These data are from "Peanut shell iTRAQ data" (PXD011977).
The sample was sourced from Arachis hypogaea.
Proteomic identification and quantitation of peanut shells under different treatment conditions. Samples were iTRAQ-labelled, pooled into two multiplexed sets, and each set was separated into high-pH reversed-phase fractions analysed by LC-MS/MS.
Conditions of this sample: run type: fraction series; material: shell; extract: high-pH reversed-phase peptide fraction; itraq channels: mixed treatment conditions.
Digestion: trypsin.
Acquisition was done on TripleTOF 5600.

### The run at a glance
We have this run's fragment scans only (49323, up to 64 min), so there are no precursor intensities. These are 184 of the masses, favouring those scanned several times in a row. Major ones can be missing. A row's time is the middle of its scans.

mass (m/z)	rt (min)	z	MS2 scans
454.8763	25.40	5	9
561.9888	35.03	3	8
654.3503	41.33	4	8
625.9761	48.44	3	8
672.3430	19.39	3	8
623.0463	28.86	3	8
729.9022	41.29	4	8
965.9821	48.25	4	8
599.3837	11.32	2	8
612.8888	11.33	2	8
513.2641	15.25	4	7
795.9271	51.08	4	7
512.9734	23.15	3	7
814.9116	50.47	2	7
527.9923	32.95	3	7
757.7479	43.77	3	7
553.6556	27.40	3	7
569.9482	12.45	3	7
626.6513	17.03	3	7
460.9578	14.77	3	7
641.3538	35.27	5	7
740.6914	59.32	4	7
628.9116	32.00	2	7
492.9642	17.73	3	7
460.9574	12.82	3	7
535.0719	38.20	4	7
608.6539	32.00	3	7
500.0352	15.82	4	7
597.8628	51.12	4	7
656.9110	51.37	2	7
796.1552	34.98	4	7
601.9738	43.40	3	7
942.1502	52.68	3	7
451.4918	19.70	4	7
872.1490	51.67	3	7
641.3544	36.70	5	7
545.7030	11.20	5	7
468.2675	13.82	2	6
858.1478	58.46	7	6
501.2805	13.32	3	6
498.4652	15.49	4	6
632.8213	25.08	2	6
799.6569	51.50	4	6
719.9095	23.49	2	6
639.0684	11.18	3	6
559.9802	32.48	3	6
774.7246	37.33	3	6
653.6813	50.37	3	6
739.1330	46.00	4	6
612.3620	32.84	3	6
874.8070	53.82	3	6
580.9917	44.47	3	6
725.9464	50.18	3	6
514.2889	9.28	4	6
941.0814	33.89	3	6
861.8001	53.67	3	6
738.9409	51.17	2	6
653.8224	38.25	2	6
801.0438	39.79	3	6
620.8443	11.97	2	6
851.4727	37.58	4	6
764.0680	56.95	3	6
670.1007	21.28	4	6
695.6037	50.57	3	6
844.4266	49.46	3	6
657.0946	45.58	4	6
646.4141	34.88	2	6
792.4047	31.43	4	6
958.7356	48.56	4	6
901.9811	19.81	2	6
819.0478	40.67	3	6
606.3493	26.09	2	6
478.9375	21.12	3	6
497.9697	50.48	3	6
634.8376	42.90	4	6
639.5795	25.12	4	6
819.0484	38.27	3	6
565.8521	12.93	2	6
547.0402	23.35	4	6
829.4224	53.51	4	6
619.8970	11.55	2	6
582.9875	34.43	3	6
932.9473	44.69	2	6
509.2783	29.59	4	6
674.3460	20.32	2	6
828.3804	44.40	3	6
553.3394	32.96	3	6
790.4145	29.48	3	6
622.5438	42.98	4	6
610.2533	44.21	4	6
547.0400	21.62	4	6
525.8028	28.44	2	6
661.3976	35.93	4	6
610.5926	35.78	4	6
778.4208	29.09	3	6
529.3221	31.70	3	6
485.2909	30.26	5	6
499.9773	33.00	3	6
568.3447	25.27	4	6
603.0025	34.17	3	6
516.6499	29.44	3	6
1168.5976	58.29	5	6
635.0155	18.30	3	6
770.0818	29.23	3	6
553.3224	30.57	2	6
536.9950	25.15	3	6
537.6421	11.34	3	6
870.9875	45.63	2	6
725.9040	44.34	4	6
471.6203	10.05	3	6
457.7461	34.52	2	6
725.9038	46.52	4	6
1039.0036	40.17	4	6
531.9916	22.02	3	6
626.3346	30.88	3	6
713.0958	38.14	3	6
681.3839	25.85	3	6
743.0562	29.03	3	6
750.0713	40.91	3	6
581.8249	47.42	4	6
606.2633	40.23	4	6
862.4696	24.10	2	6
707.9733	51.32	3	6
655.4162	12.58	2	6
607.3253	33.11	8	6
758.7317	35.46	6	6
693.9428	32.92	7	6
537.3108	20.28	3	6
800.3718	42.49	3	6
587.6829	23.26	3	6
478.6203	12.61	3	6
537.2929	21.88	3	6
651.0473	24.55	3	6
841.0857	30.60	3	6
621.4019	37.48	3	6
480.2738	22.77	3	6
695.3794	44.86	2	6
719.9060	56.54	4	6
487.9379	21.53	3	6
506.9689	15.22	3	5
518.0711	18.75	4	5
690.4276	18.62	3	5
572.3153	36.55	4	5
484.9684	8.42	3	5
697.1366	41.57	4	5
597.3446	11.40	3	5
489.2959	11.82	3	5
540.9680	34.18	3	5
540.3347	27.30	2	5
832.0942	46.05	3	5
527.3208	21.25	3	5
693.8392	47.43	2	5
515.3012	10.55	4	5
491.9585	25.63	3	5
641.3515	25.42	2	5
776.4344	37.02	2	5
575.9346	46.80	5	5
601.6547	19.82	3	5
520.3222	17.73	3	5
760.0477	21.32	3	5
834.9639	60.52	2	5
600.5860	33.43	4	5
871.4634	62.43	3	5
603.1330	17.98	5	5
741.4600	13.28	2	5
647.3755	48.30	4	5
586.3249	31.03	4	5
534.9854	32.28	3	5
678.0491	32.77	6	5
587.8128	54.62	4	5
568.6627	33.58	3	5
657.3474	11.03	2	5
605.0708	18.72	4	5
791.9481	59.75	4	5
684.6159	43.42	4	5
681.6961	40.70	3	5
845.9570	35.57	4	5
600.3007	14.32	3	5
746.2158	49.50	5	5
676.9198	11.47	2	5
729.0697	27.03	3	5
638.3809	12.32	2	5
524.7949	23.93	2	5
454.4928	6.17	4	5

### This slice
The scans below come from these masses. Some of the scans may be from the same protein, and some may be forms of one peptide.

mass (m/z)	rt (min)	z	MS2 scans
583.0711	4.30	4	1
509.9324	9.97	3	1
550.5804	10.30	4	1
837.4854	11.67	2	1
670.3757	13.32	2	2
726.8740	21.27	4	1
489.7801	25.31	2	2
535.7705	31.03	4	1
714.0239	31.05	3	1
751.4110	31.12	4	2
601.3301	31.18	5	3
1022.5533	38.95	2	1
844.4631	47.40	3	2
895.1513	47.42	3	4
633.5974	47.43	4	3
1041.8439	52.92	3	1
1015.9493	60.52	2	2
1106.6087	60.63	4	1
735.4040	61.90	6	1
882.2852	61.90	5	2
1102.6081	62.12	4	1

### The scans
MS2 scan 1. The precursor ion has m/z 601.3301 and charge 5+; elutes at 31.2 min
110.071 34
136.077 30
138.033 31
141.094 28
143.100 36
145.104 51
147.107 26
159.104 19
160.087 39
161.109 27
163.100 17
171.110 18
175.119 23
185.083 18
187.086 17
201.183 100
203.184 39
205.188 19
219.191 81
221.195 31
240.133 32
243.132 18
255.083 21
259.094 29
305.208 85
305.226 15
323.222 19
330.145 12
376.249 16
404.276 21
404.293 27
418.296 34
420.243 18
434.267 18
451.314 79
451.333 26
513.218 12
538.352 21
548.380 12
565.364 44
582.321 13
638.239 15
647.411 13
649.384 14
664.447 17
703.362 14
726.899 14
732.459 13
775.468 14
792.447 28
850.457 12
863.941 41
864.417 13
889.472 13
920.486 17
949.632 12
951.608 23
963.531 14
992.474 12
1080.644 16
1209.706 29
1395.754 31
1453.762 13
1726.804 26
Assignments:
404.276 → b1
451.314 → y1
565.364 → y2
647.411 → y3-NH3
726.899 → b8++
775.468 → y4-H2O
863.941 → b10++
920.486 → b11++
951.608 → b3
1080.644 → b4
1209.706 → b5
1395.754 → b7
Suggested sequence: [iTRAQ8plex]-VK[iTRAQ8plex]DEEGEGC[Carbamidomethyl]NILGSLEVNK[iTRAQ8plex]
Certainty: 99%
Other contenders: nothing close
Source protein: Endoplasmic reticulum vesicle transporter C-terminal domain-containing protein (Ahy_B03g062210, A0A444ZTG5)

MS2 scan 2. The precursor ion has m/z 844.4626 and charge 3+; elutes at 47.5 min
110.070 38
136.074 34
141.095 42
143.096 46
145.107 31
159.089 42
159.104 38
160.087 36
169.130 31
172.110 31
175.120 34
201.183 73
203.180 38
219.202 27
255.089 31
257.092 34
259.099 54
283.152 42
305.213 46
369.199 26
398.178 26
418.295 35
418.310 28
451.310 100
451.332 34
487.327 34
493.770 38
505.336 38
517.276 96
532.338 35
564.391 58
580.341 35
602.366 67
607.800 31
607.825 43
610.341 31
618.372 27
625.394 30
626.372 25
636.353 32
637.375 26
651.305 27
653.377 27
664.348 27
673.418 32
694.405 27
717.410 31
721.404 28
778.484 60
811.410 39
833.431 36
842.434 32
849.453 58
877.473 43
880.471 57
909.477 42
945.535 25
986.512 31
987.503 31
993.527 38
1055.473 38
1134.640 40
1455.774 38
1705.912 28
Assignments:
110.070 → immonium H
159.089 → immonium W
305.213 → tag ion
451.310 → y1
493.770 → b5++
532.338 → b2
607.825 → b7++
664.348 → b8++
694.405 → y3
849.453 → b4
880.471 → y4
986.512 → b5
1455.774 → b10
Suggested sequence: [iTRAQ8plex]-VQWMHIDLAGPVWNEK[iTRAQ8plex]
Certainty: 99%
Other contenders: nothing close
Source protein: Cytosol aminopeptidase domain-containing protein (Ahy_A01g001368, A0A445EN18)

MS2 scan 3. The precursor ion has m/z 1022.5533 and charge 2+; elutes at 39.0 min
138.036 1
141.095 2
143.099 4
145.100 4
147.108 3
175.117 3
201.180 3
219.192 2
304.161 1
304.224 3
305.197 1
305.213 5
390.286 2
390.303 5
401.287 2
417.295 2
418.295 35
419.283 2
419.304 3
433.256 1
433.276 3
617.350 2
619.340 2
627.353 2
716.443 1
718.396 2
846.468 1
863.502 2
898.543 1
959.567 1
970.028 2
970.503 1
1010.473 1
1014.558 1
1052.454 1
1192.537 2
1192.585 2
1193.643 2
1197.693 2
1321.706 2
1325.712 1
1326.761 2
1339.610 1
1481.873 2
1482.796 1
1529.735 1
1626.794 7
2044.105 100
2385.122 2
Assignments:
175.117 → y1
305.213 → tag ion
433.276 → b1
619.340 → b3
627.353 → y6
718.396 → b4
846.468 → b6
1197.693 → y11
1325.712 → y13
Suggested sequence: [iTRAQ8plex]-QEGVGALWTGIGPNIAR via the M+1 peak
Certainty: 40%
Other contenders: nothing close
Source protein: Mitochondrial uncoupling protein (Ahy_B04g072812, A0A444ZNW3), if the peptide is right

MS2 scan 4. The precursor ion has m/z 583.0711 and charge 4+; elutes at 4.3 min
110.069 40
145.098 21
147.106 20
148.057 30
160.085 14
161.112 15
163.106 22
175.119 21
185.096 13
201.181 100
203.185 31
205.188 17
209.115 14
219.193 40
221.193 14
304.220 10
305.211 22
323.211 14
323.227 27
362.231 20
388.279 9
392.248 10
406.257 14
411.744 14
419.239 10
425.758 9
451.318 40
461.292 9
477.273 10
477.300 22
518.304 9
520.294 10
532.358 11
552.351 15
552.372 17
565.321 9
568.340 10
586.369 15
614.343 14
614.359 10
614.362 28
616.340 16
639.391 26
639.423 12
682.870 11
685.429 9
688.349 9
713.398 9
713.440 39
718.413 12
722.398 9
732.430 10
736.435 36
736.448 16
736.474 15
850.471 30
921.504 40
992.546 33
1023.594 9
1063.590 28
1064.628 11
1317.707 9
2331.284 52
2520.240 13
Assignments:
110.069 → immonium H
305.211 → tag ion
406.257 → b1
451.318 → y1
477.300 → b2
552.372 → y2
586.369 → a3
614.359 → b3
616.340 → b10-H2O++
639.391 → y3
682.870 → b11++
736.448 → y4
850.471 → b5
921.504 → b6
992.546 → b7
1063.590 → b8
Suggested sequence: [iTRAQ8plex]-TAHVHAAAVSDQTPSTK[iTRAQ8plex]
Certainty: 99%
Other contenders: nothing close
Source protein: TATA element modulatory factor 1 TATA binding domain-containing protein (Ahy_B08g094463, A0A444Y950)

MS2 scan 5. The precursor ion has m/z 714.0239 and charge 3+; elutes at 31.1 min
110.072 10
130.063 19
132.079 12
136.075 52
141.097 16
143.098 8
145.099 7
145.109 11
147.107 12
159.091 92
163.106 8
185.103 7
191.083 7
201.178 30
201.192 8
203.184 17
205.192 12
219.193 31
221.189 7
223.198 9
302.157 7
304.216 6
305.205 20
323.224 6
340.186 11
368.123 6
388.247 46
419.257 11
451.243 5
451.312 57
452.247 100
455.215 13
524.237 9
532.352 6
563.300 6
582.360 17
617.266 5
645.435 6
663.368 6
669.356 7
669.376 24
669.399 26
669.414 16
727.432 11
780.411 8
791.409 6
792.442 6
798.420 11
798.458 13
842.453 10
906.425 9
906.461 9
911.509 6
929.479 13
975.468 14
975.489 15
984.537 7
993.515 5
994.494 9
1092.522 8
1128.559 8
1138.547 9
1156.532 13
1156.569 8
Assignments:
136.075 → immonium Y
159.091 → immonium W
340.186 → int PLE
451.312 → y1
452.247 → b1
455.215 → int PLED
582.360 → y2
669.399 → y3
727.432 → b4-CH4SO
780.411 → y4-H2O
798.420 → y4
842.453 → b5-CH4SO
906.461 → b5
975.468 → b6-H2O
1128.559 → a7
1138.547 → b7-H2O
1156.532 → b7
Suggested sequence: [iTRAQ8plex]-M[Oxidation]PLEDSYWESMK[iTRAQ8plex]
Certainty: 99%
Other contenders: nothing close
Source protein: Cytosol aminopeptidase domain-containing protein (Ahy_A01g001368, A0A445EN18)

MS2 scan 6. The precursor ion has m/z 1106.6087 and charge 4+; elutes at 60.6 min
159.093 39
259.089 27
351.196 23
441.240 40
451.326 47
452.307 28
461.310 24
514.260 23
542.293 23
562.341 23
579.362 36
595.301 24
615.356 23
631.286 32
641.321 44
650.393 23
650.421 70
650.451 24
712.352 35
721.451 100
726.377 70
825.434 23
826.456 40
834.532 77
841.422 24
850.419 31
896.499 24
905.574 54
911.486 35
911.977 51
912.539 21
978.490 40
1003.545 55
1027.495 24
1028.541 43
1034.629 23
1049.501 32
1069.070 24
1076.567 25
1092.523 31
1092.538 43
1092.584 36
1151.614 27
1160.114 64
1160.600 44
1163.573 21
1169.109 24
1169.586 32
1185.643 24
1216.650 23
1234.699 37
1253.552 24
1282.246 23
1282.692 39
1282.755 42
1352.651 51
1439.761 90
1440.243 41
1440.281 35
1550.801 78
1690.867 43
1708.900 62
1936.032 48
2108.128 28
Assignments:
159.093 → immonium W
451.326 → y1
461.310 → b1
562.341 → y2-NH3
595.301 → b8++
650.421 → y3
721.451 → y4
726.377 → b10++
834.532 → y5
905.574 → y6
911.486 → b14++
1003.545 → b16++
1028.541 → b7-CH4SO
1034.629 → y7
1092.538 → b7
1160.114 → b19-H2O++
1160.600 → b19-NH3++
1169.109 → b19++
1216.650 → b20-H2O++
1234.699 → y9
1352.651 → b9
1439.761 → b23++
1550.801 → b11
1690.867 → b13-H2O
Suggested sequence: [iTRAQ8plex]-RPASNM[Oxidation]DPYVVTGLLAETTLLWEPTLEAEALAAQK[iTRAQ8plex]
Certainty: 98%
Other contenders: nothing close
Source protein: Glutamine synthetase (Ahy_A04g021317, A0A445DJX1)

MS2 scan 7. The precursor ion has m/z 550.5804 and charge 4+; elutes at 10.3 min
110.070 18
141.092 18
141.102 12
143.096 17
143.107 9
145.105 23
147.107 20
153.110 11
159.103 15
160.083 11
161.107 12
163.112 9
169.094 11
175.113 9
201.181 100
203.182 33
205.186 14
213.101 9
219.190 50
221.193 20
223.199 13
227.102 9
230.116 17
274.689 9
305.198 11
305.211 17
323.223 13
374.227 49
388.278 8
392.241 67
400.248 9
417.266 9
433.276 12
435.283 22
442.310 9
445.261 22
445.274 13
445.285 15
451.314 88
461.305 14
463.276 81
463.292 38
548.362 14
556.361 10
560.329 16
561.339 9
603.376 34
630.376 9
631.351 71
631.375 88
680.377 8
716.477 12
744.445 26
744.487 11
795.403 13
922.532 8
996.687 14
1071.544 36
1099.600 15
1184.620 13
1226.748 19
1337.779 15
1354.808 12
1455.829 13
Assignments: none
Suggested sequence: none found

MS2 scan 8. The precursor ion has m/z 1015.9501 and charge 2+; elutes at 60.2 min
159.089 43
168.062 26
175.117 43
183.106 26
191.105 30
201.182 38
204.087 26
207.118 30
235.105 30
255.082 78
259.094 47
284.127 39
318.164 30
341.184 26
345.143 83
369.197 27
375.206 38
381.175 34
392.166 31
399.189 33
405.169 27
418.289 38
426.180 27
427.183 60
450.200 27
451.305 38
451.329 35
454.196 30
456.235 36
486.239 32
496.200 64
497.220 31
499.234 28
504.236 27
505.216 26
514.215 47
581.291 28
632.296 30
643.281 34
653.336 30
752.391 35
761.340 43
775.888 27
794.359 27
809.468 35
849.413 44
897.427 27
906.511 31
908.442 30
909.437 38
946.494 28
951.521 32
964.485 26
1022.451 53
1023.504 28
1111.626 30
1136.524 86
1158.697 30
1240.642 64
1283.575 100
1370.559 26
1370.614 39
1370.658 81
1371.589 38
Assignments: none
Suggested sequence: no reliable match

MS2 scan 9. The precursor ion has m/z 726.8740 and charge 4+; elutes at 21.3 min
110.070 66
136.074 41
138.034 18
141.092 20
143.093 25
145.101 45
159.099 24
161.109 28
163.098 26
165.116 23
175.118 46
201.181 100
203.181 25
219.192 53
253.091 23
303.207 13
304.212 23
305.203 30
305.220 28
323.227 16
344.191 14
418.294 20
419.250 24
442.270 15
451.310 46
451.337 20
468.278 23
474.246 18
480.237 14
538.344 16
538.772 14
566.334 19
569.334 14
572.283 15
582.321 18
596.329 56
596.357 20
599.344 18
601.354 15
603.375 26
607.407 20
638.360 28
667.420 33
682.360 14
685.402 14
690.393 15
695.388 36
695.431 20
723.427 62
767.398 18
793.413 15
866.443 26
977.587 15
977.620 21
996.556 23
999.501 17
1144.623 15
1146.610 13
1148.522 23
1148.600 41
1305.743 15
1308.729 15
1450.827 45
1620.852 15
Assignments:
110.070 → immonium H
136.074 → immonium Y
175.118 → y1
304.212 → y2++
468.278 → b1
474.246 → b5++
538.772 → b6++
596.329 → b2
638.360 → y9-NH3++
667.420 → a3
690.393 → y10++
977.620 → y6
1148.522 → b18++
1620.852 → y12-H2O
Suggested sequence: [iTRAQ8plex]-YQVHDETSQMSSIDAAIDK[iTRAQ8plex]R via the M+2 peak
Certainty: 75%
Other contenders: [iTRAQ8plex]-YQVHDETSQ[Deamidated]MSSIDAAIDK[iTRAQ8plex]R via the M+1 peak - 10%
Deamidation and a 13C precursor both add about 1 Da.
Source protein: BED-type domain-containing protein (Ahy_B03g062433, A0A444ZU60)

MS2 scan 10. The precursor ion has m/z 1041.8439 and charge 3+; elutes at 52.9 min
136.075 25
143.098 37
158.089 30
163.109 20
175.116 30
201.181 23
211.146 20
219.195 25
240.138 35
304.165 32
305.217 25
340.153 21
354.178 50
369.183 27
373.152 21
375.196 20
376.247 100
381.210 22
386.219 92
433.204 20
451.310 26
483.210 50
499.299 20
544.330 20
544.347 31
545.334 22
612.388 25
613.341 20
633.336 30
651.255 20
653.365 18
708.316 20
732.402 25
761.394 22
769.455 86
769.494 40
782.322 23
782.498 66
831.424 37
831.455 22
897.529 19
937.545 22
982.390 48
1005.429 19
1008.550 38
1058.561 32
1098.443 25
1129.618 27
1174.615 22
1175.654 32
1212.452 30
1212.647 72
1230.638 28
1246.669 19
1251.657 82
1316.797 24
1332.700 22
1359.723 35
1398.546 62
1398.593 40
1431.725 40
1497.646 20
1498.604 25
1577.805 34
Assignments:
136.075 → immonium Y
158.089 → y1-NH3
175.116 → y1
304.165 → y2
354.178 → int PAAN
376.247 → b1
433.204 → y3
544.347 → b3
769.455 → b5
782.322 → y6
937.545 → b7
982.390 → y8
1212.452 → y10
1251.657 → b10
1332.700 → b11-H2O
1398.546 → y11
Suggested sequence: [iTRAQ8plex]-APAPQPAANEVYLVWDDEAMSMEER
Certainty: 90%
Other contenders: nothing close
Source protein: BED-type domain-containing protein (Ahy_B03g062433, A0A444ZU60)
Likely interfering peptide: [iTRAQ8plex]-GHNFALNATFAEIDAANYDGLLLPGGR/3 at m/z 1041.21, with y4 386.219, y5 499.299, y6 612.388, b3 613.341, y14 1431.725, b12 1577.805

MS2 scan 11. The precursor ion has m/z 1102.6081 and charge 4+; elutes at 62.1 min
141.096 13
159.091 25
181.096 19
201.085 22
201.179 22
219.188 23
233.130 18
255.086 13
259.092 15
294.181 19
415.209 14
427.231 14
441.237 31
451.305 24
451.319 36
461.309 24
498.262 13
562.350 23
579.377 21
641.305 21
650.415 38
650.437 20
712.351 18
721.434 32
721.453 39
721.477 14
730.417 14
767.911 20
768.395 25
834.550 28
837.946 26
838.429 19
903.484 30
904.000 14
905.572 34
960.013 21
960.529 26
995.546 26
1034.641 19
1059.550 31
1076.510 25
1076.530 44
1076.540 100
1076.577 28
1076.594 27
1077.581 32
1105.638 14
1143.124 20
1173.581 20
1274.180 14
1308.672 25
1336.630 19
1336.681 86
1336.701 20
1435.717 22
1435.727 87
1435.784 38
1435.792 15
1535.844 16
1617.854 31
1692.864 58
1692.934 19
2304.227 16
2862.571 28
Against scan 6, this peptide measures about 16.00 Da lighter. Shared peaks include that scan's b1, y1, y3, y4, y5 and y6. Moved by the same mass, divided by the ion's charge: scan 6's b7 to 1076.540, b14++ to 903.484, b16++ to 995.546.
Assignments:
159.091 → immonium W
201.085 → int AE
441.237 → int EPTL
451.319 → y1
461.309 → b1
562.350 → y2-NH3
579.377 → y2
650.415 → y3
721.453 → y4
767.911 → b11++
834.550 → y5
837.946 → b13-H2O++
838.429 → b13-NH3++
903.484 → b14++
905.572 → y6
960.013 → b15++
995.546 → b16++
1076.540 → b7
1105.638 → y8
1173.581 → b8
1274.180 → b21++
1308.672 → a9
1336.681 → b9
1435.727 → b10
1617.854 → b12-H2O
1692.864 → b13
2304.227 → b19-NH3
Suggested sequence: [iTRAQ8plex]-RPASNMDPYVVTGLLAETTLLWEPTLEAEALAAQK[iTRAQ8plex]
Certainty: 99%
Other contenders: nothing close
Source protein: Glutamine synthetase (Ahy_A04g021317, A0A445DJX1)

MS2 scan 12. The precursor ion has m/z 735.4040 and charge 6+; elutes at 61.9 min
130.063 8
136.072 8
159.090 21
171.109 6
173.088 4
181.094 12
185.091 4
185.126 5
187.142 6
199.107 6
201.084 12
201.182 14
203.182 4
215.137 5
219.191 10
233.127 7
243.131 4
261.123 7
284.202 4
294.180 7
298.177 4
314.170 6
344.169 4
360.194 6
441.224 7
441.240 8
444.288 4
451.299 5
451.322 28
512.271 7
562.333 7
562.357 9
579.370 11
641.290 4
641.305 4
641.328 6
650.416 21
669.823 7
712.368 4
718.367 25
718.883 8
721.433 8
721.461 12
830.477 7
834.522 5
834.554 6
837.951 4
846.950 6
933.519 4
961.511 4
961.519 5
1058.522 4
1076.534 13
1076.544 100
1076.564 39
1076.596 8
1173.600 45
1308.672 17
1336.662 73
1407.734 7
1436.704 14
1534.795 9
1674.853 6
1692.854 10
The same neutral mass as scan 11, at another charge and at about the same time. Shared peaks include that scan's b7, b8, b9, b13, y1, y2, y3 and y4.
Assignments:
159.090 → immonium W
187.142 → int TL-CO
199.107 → int PT
201.084 → int AE
215.137 → int TL
233.127 → int PY-CO
243.131 → int LE
261.123 → int PY
314.170 → int LAE
360.194 → int PYV
451.322 → y1
512.271 → int PTLEA
562.357 → y2-NH3
579.370 → y2
650.416 → y3
718.367 → b10++
721.461 → y4
830.477 → b5
834.522 → y5
837.951 → y13++
846.950 → b13++
933.519 → a6
961.519 → b6
1058.522 → b7-H2O
1076.544 → b7
1173.600 → b8
1308.672 → a9
1336.662 → b9
1534.795 → b11
1674.853 → b13-H2O
1692.854 → b13
Suggested sequence: [iTRAQ8plex]-RPASNMDPYVVTGLLAETTLLWEPTLEAEALAAQK[iTRAQ8plex]
Certainty: 90%
Other contenders: nothing close
Source protein: Glutamine synthetase (Ahy_A04g021317, A0A445DJX1)

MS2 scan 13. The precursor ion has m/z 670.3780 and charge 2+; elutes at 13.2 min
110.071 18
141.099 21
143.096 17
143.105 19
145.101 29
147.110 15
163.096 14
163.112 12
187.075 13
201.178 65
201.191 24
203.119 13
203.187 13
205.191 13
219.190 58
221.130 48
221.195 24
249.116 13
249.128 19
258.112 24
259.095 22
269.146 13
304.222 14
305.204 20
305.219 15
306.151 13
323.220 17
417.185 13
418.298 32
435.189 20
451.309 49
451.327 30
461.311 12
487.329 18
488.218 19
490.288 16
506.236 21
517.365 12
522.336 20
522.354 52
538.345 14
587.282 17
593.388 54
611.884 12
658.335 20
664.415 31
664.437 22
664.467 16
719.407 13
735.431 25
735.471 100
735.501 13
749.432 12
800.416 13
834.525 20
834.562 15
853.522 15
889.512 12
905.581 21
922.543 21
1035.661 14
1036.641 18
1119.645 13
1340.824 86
Assignments:
221.130 → a2
249.128 → b2
258.112 → int GEA
306.151 → b3
417.185 → b4-H2O
435.189 → b4
451.327 → y1
488.218 → b5-H2O
506.236 → b5
522.354 → y2
587.282 → b6-H2O
593.388 → y3
658.335 → b7-H2O
664.437 → y4
735.471 → y5
834.525 → y6
905.581 → y7
Suggested sequence: TFGEAVAAAAK[iTRAQ8plex]
Certainty: 99%
Other contenders: nothing close
Source protein: Cytosol aminopeptidase domain-containing protein (Ahy_A01g001368, A0A445EN18)

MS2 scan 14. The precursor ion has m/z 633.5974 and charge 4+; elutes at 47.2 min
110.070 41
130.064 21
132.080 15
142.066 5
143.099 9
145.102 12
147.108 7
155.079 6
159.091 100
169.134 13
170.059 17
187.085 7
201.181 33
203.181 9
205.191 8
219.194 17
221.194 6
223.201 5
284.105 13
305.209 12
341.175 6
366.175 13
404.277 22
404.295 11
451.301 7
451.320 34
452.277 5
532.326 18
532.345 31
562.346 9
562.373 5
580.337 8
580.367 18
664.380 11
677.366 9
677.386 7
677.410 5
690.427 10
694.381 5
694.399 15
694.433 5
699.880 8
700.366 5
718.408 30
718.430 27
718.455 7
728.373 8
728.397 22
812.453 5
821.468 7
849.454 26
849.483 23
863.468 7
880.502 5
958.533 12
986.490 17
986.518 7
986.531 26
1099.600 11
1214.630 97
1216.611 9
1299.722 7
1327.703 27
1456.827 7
The same neutral mass as scan 2, in a different charge state and at about the same time. Shared peaks include that scan's b2, b4, b5, y1 and y3.
Assignments:
110.070 → immonium H
159.091 → immonium W
366.175 → int HID
404.277 → b1
451.320 → y1
532.345 → b2
562.346 → y2-H2O
580.367 → y2
677.386 → y3-NH3
690.427 → a3
694.399 → y3
699.880 → b9++
718.430 → b3
728.397 → b10++
821.468 → a4
849.454 → b4
863.468 → y4-NH3
986.518 → b5
1099.600 → b6
1214.630 → b7
1299.722 → y9-H2O
1327.703 → b8
Suggested sequence: [iTRAQ8plex]-VQWMHIDLAGPVWNEK[iTRAQ8plex]
Certainty: 99%
Other contenders: nothing close
Source protein: Cytosol aminopeptidase domain-containing protein (Ahy_A01g001368, A0A445EN18)

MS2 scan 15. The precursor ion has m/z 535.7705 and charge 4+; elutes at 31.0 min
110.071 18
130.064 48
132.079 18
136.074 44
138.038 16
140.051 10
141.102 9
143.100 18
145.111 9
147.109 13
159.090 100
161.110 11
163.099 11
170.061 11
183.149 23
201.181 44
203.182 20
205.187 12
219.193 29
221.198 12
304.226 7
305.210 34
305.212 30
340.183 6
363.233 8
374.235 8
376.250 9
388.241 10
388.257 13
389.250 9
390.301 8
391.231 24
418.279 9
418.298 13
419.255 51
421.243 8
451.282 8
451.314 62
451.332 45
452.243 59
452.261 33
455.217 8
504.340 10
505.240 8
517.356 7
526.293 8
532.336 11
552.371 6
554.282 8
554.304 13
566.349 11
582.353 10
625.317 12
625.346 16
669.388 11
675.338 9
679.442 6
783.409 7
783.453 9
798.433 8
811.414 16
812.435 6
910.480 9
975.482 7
The same neutral mass as scan 5, at another charge and at about the same time. Recurring here: scan 5's b1, y1, y2, y3 and y4.
Assignments:
136.074 → immonium Y
159.090 → immonium W
305.210 → tag ion
340.183 → int PLE
451.314 → y1
452.243 → b1
582.353 → y2
669.388 → y3
798.433 → y4
975.482 → b6-H2O
Suggested sequence: [iTRAQ8plex]-M[Oxidation]PLEDSYWESMK[iTRAQ8plex]
Certainty: 90%
Other contenders: nothing close
Source protein: Cytosol aminopeptidase domain-containing protein (Ahy_A01g001368, A0A445EN18)

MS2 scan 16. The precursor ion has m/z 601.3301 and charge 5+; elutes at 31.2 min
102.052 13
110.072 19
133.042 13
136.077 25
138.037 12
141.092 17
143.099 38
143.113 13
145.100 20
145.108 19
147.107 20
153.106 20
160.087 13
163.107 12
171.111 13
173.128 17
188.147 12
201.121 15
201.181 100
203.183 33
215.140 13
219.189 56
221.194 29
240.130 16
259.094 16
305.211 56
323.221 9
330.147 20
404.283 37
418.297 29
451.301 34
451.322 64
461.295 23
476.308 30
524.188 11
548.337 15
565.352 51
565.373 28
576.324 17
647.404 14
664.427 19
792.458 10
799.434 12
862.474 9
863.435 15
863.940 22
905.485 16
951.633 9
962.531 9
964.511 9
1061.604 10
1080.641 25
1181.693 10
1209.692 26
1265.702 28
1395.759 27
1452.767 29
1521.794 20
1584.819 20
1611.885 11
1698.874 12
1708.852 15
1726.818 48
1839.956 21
Same precursor as scan 1 and at about the same time. Shared peaks include that scan's b1, b4, b5, b7, b10++, y1 and y2.
Assignments:
133.042 → immonium C(cam)
305.211 → tag ion
404.283 → b1
451.322 → y1
476.308 → b3++
548.337 → y2-NH3
565.352 → y2
647.404 → y3-NH3
664.427 → y3
863.940 → b10++
1080.641 → b4
1181.693 → a5
1209.692 → b5
1395.759 → b7
1452.767 → b8
1708.852 → b10-H2O
1726.818 → b10
1839.956 → b11
Suggested sequence: [iTRAQ8plex]-VK[iTRAQ8plex]DEEGEGC[Carbamidomethyl]NILGSLEVNK[iTRAQ8plex]
Certainty: 99%
Other contenders: nothing close
Source protein: Endoplasmic reticulum vesicle transporter C-terminal domain-containing protein (Ahy_B03g062210, A0A444ZTG5)

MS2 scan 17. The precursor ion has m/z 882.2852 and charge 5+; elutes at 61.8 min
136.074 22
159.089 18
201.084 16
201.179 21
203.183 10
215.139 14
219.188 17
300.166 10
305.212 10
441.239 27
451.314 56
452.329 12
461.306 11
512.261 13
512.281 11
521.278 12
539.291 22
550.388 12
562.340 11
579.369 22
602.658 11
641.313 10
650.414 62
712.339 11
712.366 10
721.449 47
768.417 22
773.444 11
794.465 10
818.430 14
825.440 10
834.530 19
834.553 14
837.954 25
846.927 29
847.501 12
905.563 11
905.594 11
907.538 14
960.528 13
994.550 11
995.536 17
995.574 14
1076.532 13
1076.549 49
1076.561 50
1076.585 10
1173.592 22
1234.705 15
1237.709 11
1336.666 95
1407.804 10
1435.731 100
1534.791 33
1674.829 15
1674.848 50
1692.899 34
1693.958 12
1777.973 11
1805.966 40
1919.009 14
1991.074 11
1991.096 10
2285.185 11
Same neutral mass as scan 12, in a different charge state and at about the same time. Shared peaks include scan 12's b9, b11, y1, y2, y3, y4, y5 and y13++.
Assignments:
136.074 → immonium Y
159.089 → immonium W
201.084 → int AE
215.139 → int TL
305.212 → tag ion
451.314 → y1
461.306 → b1
562.340 → y2-NH3
579.369 → y2
641.313 → int PTLEAE
650.414 → y3
721.449 → y4
773.444 → y12++
818.430 → b12++
834.530 → y5
837.954 → y13++
846.927 → b13++
905.563 → y6
995.536 → b16++
1076.549 → b7
1173.592 → b8
1234.705 → y9
1336.666 → b9
1435.731 → b10
1534.791 → b11
1674.848 → b13-H2O
1692.899 → b13
1805.966 → b14
1919.009 → b15
Suggested sequence: [iTRAQ8plex]-RPASNMDPYVVTGLLAETTLLWEPTLEAEALAAQK[iTRAQ8plex]
Certainty: 99%
Other contenders: nothing close
Source protein: Glutamine synthetase (Ahy_A04g021317, A0A445DJX1)

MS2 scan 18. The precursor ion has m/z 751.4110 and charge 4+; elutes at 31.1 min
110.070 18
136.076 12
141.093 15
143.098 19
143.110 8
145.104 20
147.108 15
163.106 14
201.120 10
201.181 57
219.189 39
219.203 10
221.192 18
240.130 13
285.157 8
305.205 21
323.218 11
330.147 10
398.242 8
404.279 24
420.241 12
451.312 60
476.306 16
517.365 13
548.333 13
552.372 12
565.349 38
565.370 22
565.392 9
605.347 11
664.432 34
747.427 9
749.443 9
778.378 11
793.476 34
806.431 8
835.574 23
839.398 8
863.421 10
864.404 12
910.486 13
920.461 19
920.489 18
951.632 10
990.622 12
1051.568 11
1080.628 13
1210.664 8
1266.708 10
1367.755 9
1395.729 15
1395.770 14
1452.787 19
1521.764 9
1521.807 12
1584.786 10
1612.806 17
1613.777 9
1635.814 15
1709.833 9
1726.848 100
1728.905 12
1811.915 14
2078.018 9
The same neutral mass as scan 1, in a different charge state and at about the same time. The peaks in common include scan 1's b1, b7, y1 and y2.
Assignments:
404.279 → b1
451.312 → y1
476.306 → b3++
548.333 → y2-NH3
565.370 → y2
605.347 → b5++
664.432 → y3
793.476 → y4
920.461 → b11++
1266.708 → b6
1367.755 → a7
1395.770 → b7
1452.787 → b8
1612.806 → b9
1709.833 → b10-NH3
1726.848 → b10
Suggested sequence: [iTRAQ8plex]-VK[iTRAQ8plex]DEEGEGC[Carbamidomethyl]NILGSLEVNK[iTRAQ8plex]
Certainty: 99%
Other contenders: nothing close
Source protein: Endoplasmic reticulum vesicle transporter C-terminal domain-containing protein (Ahy_B03g062210, A0A444ZTG5)

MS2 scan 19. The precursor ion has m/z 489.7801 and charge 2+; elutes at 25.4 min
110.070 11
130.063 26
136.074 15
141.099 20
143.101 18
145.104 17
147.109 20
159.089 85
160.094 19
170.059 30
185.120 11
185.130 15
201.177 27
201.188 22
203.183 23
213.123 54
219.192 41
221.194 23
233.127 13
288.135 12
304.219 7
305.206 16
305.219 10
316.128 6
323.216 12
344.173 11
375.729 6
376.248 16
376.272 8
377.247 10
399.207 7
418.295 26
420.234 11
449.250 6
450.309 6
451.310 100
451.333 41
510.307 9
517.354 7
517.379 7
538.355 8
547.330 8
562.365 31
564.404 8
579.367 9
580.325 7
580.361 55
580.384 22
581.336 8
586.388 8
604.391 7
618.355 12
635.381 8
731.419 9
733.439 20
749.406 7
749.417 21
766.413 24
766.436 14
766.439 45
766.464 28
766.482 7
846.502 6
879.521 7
Assignments:
185.130 → a2
213.123 → b2
451.310 → y1
538.355 → y2
749.406 → y5-NH3
766.436 → y5
Suggested sequence: [Acetyl]-VAGGNSK[iTRAQ8plex]
Certainty: 25%
Other contenders: nothing close
Source protein: Mitochondrial uncoupling protein (Ahy_B04g072812, A0A444ZNW3), if the peptide is right

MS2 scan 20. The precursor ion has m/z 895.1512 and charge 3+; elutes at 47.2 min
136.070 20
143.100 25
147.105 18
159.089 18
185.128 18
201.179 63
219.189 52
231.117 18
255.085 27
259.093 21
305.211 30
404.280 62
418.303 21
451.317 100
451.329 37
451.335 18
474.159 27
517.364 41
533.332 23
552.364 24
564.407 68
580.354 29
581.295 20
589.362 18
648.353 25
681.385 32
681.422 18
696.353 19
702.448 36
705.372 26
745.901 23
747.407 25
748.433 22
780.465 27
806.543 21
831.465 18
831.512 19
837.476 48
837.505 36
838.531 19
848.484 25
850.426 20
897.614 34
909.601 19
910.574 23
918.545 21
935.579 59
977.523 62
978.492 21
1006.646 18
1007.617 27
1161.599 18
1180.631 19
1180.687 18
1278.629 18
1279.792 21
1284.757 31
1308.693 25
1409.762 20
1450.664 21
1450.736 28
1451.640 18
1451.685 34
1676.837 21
Assignments:
159.089 → immonium W
305.211 → tag ion
451.317 → y1
533.332 → b2
580.354 → y2
648.353 → b3
747.407 → b4
780.465 → y4
837.505 → y5
918.545 → y6-H2O
977.523 → b6
1007.617 → y7
1278.629 → b8
1450.664 → b10
1676.837 → b12
Suggested sequence: [iTRAQ8plex]-EVDVTEWN[Deamidated]GDILAVGVTEK[iTRAQ8plex]
Certainty: 95%
Other contenders: nothing close
Source protein: Cytosol aminopeptidase domain-containing protein (Ahy_A01g001368, A0A445EN18)

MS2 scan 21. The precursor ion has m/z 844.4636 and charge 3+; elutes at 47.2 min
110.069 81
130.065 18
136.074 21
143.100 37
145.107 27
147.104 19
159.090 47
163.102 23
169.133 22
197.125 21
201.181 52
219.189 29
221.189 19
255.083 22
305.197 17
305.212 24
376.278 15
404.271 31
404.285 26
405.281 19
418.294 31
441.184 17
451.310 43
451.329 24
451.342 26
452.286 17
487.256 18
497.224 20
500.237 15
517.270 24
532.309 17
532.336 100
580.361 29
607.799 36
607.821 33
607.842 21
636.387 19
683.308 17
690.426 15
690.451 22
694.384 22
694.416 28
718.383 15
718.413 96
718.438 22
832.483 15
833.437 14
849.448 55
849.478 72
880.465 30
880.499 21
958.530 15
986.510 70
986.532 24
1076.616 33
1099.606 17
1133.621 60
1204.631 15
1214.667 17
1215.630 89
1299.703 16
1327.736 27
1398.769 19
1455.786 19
The same precursor as scan 2 and at about the same time. The peaks in common include scan 2's b2, b4, b5, b7++, b10, y1 and y3.
Assignments:
110.069 → immonium H
159.090 → immonium W
305.212 → tag ion
404.285 → b1
451.310 → y1
532.336 → b2
580.361 → y2
607.821 → b7++
690.426 → a3
694.416 → y3
718.413 → b3
833.437 → y12-NH3++
849.448 → b4
880.499 → y4
958.530 → a5
986.510 → b5
1076.616 → y6
1099.606 → b6
1133.621 → y7
1327.736 → b8
1398.769 → b9
1455.786 → b10
Suggested sequence: [iTRAQ8plex]-VQWMHIDLAGPVWNEK[iTRAQ8plex]
Certainty: 99%
Other contenders: nothing close
Source protein: Cytosol aminopeptidase domain-containing protein (Ahy_A01g001368, A0A445EN18)

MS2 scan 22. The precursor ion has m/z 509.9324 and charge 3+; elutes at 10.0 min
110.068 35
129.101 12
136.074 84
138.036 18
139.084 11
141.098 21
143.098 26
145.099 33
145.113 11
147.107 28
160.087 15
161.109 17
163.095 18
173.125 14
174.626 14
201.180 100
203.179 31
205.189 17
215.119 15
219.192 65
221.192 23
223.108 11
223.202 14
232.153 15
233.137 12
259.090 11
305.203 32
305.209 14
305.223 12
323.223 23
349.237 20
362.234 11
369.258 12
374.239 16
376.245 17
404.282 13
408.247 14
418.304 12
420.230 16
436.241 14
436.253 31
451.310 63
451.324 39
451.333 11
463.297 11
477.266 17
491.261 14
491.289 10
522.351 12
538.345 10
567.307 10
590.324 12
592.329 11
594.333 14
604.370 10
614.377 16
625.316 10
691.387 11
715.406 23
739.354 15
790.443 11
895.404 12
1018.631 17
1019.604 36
Assignments:
136.074 → immonium Y
436.253 → b1
451.324 → y1
614.377 → y2
739.354 → b4
895.404 → b6-H2O
Suggested sequence: [iTRAQ8plex]-MMGDSSYK[iTRAQ8plex] via the M+1 peak
Certainty: 60%
Other contenders: nothing close
Source protein: Mitochondrial uncoupling protein (Ahy_B04g072812, A0A444ZNW3), if the peptide is right

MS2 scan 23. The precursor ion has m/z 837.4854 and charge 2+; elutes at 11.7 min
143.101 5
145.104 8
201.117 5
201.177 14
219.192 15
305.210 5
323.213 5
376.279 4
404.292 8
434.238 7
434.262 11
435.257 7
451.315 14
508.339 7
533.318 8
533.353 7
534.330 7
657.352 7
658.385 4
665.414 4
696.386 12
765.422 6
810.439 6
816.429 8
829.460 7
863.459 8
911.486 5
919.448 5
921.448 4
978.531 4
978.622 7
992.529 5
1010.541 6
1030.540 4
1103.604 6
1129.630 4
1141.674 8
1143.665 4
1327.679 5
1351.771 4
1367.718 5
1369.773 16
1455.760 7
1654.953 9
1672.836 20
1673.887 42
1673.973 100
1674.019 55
Assignments:
305.210 → tag ion
434.262 → b1
451.315 → y1
508.339 → y2
533.318 → b2
696.386 → b3
810.439 → b5
911.486 → b6
992.529 → b7-H2O
1010.541 → b7
1141.674 → y9
1673.973 → precursor
Suggested sequence: [iTRAQ8plex]-EVYGGTVGVGK[iTRAQ8plex]
Certainty: 99%
Other contenders: nothing close
Source protein: Sucrose transport protein (Ahy_B09g099216, A0A444XTA2)

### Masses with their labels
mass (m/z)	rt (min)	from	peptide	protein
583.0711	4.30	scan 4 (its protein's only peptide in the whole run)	[iTRAQ8plex]-TAHVHAAAVSDQTPSTK[iTRAQ8plex]	TATA element modulatory factor 1 TATA binding domain-containing protein (A0A444Y950) (rests on one peptide)
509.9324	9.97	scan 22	[iTRAQ8plex]-MMGDSSYK[iTRAQ8plex] via the M+1 peak (uncertain)	Mitochondrial uncoupling protein (A0A444ZNW3), if the peptide is right
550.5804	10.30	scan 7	no label	-
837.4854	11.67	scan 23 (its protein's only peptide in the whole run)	[iTRAQ8plex]-EVYGGTVGVGK[iTRAQ8plex]	Sucrose transport protein (A0A444XTA2) (rests on one peptide)
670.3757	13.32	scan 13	TFGEAVAAAAK[iTRAQ8plex]	Cytosol aminopeptidase domain-containing protein (A0A445EN18)
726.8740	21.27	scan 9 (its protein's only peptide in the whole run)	[iTRAQ8plex]-YQVHDETSQMSSIDAAIDK[iTRAQ8plex]R via the M+2 peak (uncertain)	BED-type domain-containing protein (A0A444ZU60) (rests on one peptide)
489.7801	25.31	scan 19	[Acetyl]-VAGGNSK[iTRAQ8plex] (only a guess)	Mitochondrial uncoupling protein (A0A444ZNW3), if the peptide is right
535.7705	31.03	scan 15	[iTRAQ8plex]-M[Oxidation]PLEDSYWESMK[iTRAQ8plex]	Cytosol aminopeptidase domain-containing protein (A0A445EN18)
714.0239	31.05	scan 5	[iTRAQ8plex]-M[Oxidation]PLEDSYWESMK[iTRAQ8plex]	Cytosol aminopeptidase domain-containing protein (A0A445EN18)
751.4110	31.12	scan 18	[iTRAQ8plex]-VK[iTRAQ8plex]DEEGEGC[Carbamidomethyl]NILGSLEVNK[iTRAQ8plex]	Endoplasmic reticulum vesicle transporter C-terminal domain-containing protein (A0A444ZTG5)
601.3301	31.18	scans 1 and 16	[iTRAQ8plex]-VK[iTRAQ8plex]DEEGEGC[Carbamidomethyl]NILGSLEVNK[iTRAQ8plex]	Endoplasmic reticulum vesicle transporter C-terminal domain-containing protein (A0A444ZTG5)
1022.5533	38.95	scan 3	[iTRAQ8plex]-QEGVGALWTGIGPNIAR via the M+1 peak (only a guess)	Mitochondrial uncoupling protein (A0A444ZNW3), if the peptide is right
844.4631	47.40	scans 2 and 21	[iTRAQ8plex]-VQWMHIDLAGPVWNEK[iTRAQ8plex]	Cytosol aminopeptidase domain-containing protein (A0A445EN18)
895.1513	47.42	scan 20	[iTRAQ8plex]-EVDVTEWN[Deamidated]GDILAVGVTEK[iTRAQ8plex]	Cytosol aminopeptidase domain-containing protein (A0A445EN18)
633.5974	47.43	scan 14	[iTRAQ8plex]-VQWMHIDLAGPVWNEK[iTRAQ8plex]	Cytosol aminopeptidase domain-containing protein (A0A445EN18)
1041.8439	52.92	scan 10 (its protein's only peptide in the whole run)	[iTRAQ8plex]-APAPQPAANEVYLVWDDEAMSMEER	BED-type domain-containing protein (A0A444ZU60) (rests on one peptide)
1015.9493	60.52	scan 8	no label	-
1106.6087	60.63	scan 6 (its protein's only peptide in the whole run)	[iTRAQ8plex]-RPASNM[Oxidation]DPYVVTGLLAETTLLWEPTLEAEALAAQK[iTRAQ8plex]	Glutamine synthetase (A0A445DJX1) (rests on one peptide)
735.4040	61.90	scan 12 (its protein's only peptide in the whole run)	[iTRAQ8plex]-RPASNMDPYVVTGLLAETTLLWEPTLEAEALAAQK[iTRAQ8plex]	Glutamine synthetase (A0A445DJX1) (rests on one peptide)
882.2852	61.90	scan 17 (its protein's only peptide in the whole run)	[iTRAQ8plex]-RPASNMDPYVVTGLLAETTLLWEPTLEAEALAAQK[iTRAQ8plex]	Glutamine synthetase (A0A445DJX1) (rests on one peptide)
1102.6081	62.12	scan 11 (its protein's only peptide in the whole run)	[iTRAQ8plex]-RPASNMDPYVVTGLLAETTLLWEPTLEAEALAAQK[iTRAQ8plex]	Glutamine synthetase (A0A445DJX1) (rests on one peptide)

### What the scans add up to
- Scans 2, 5, 13, 14, 15, 20 and 21: 4 peptides of Cytosol aminopeptidase domain-containing protein (Ahy_A01g001368, A0A445EN18). These scans cover residues 77-95, 167-177, 496-507 and 538-553 of its 576 residues.
- Scans 9 and 10: 2 peptides of BED-type domain-containing protein (Ahy_B03g062433, A0A444ZU60). These scans cover residues 303-327 and 334-353 of its 365 residues.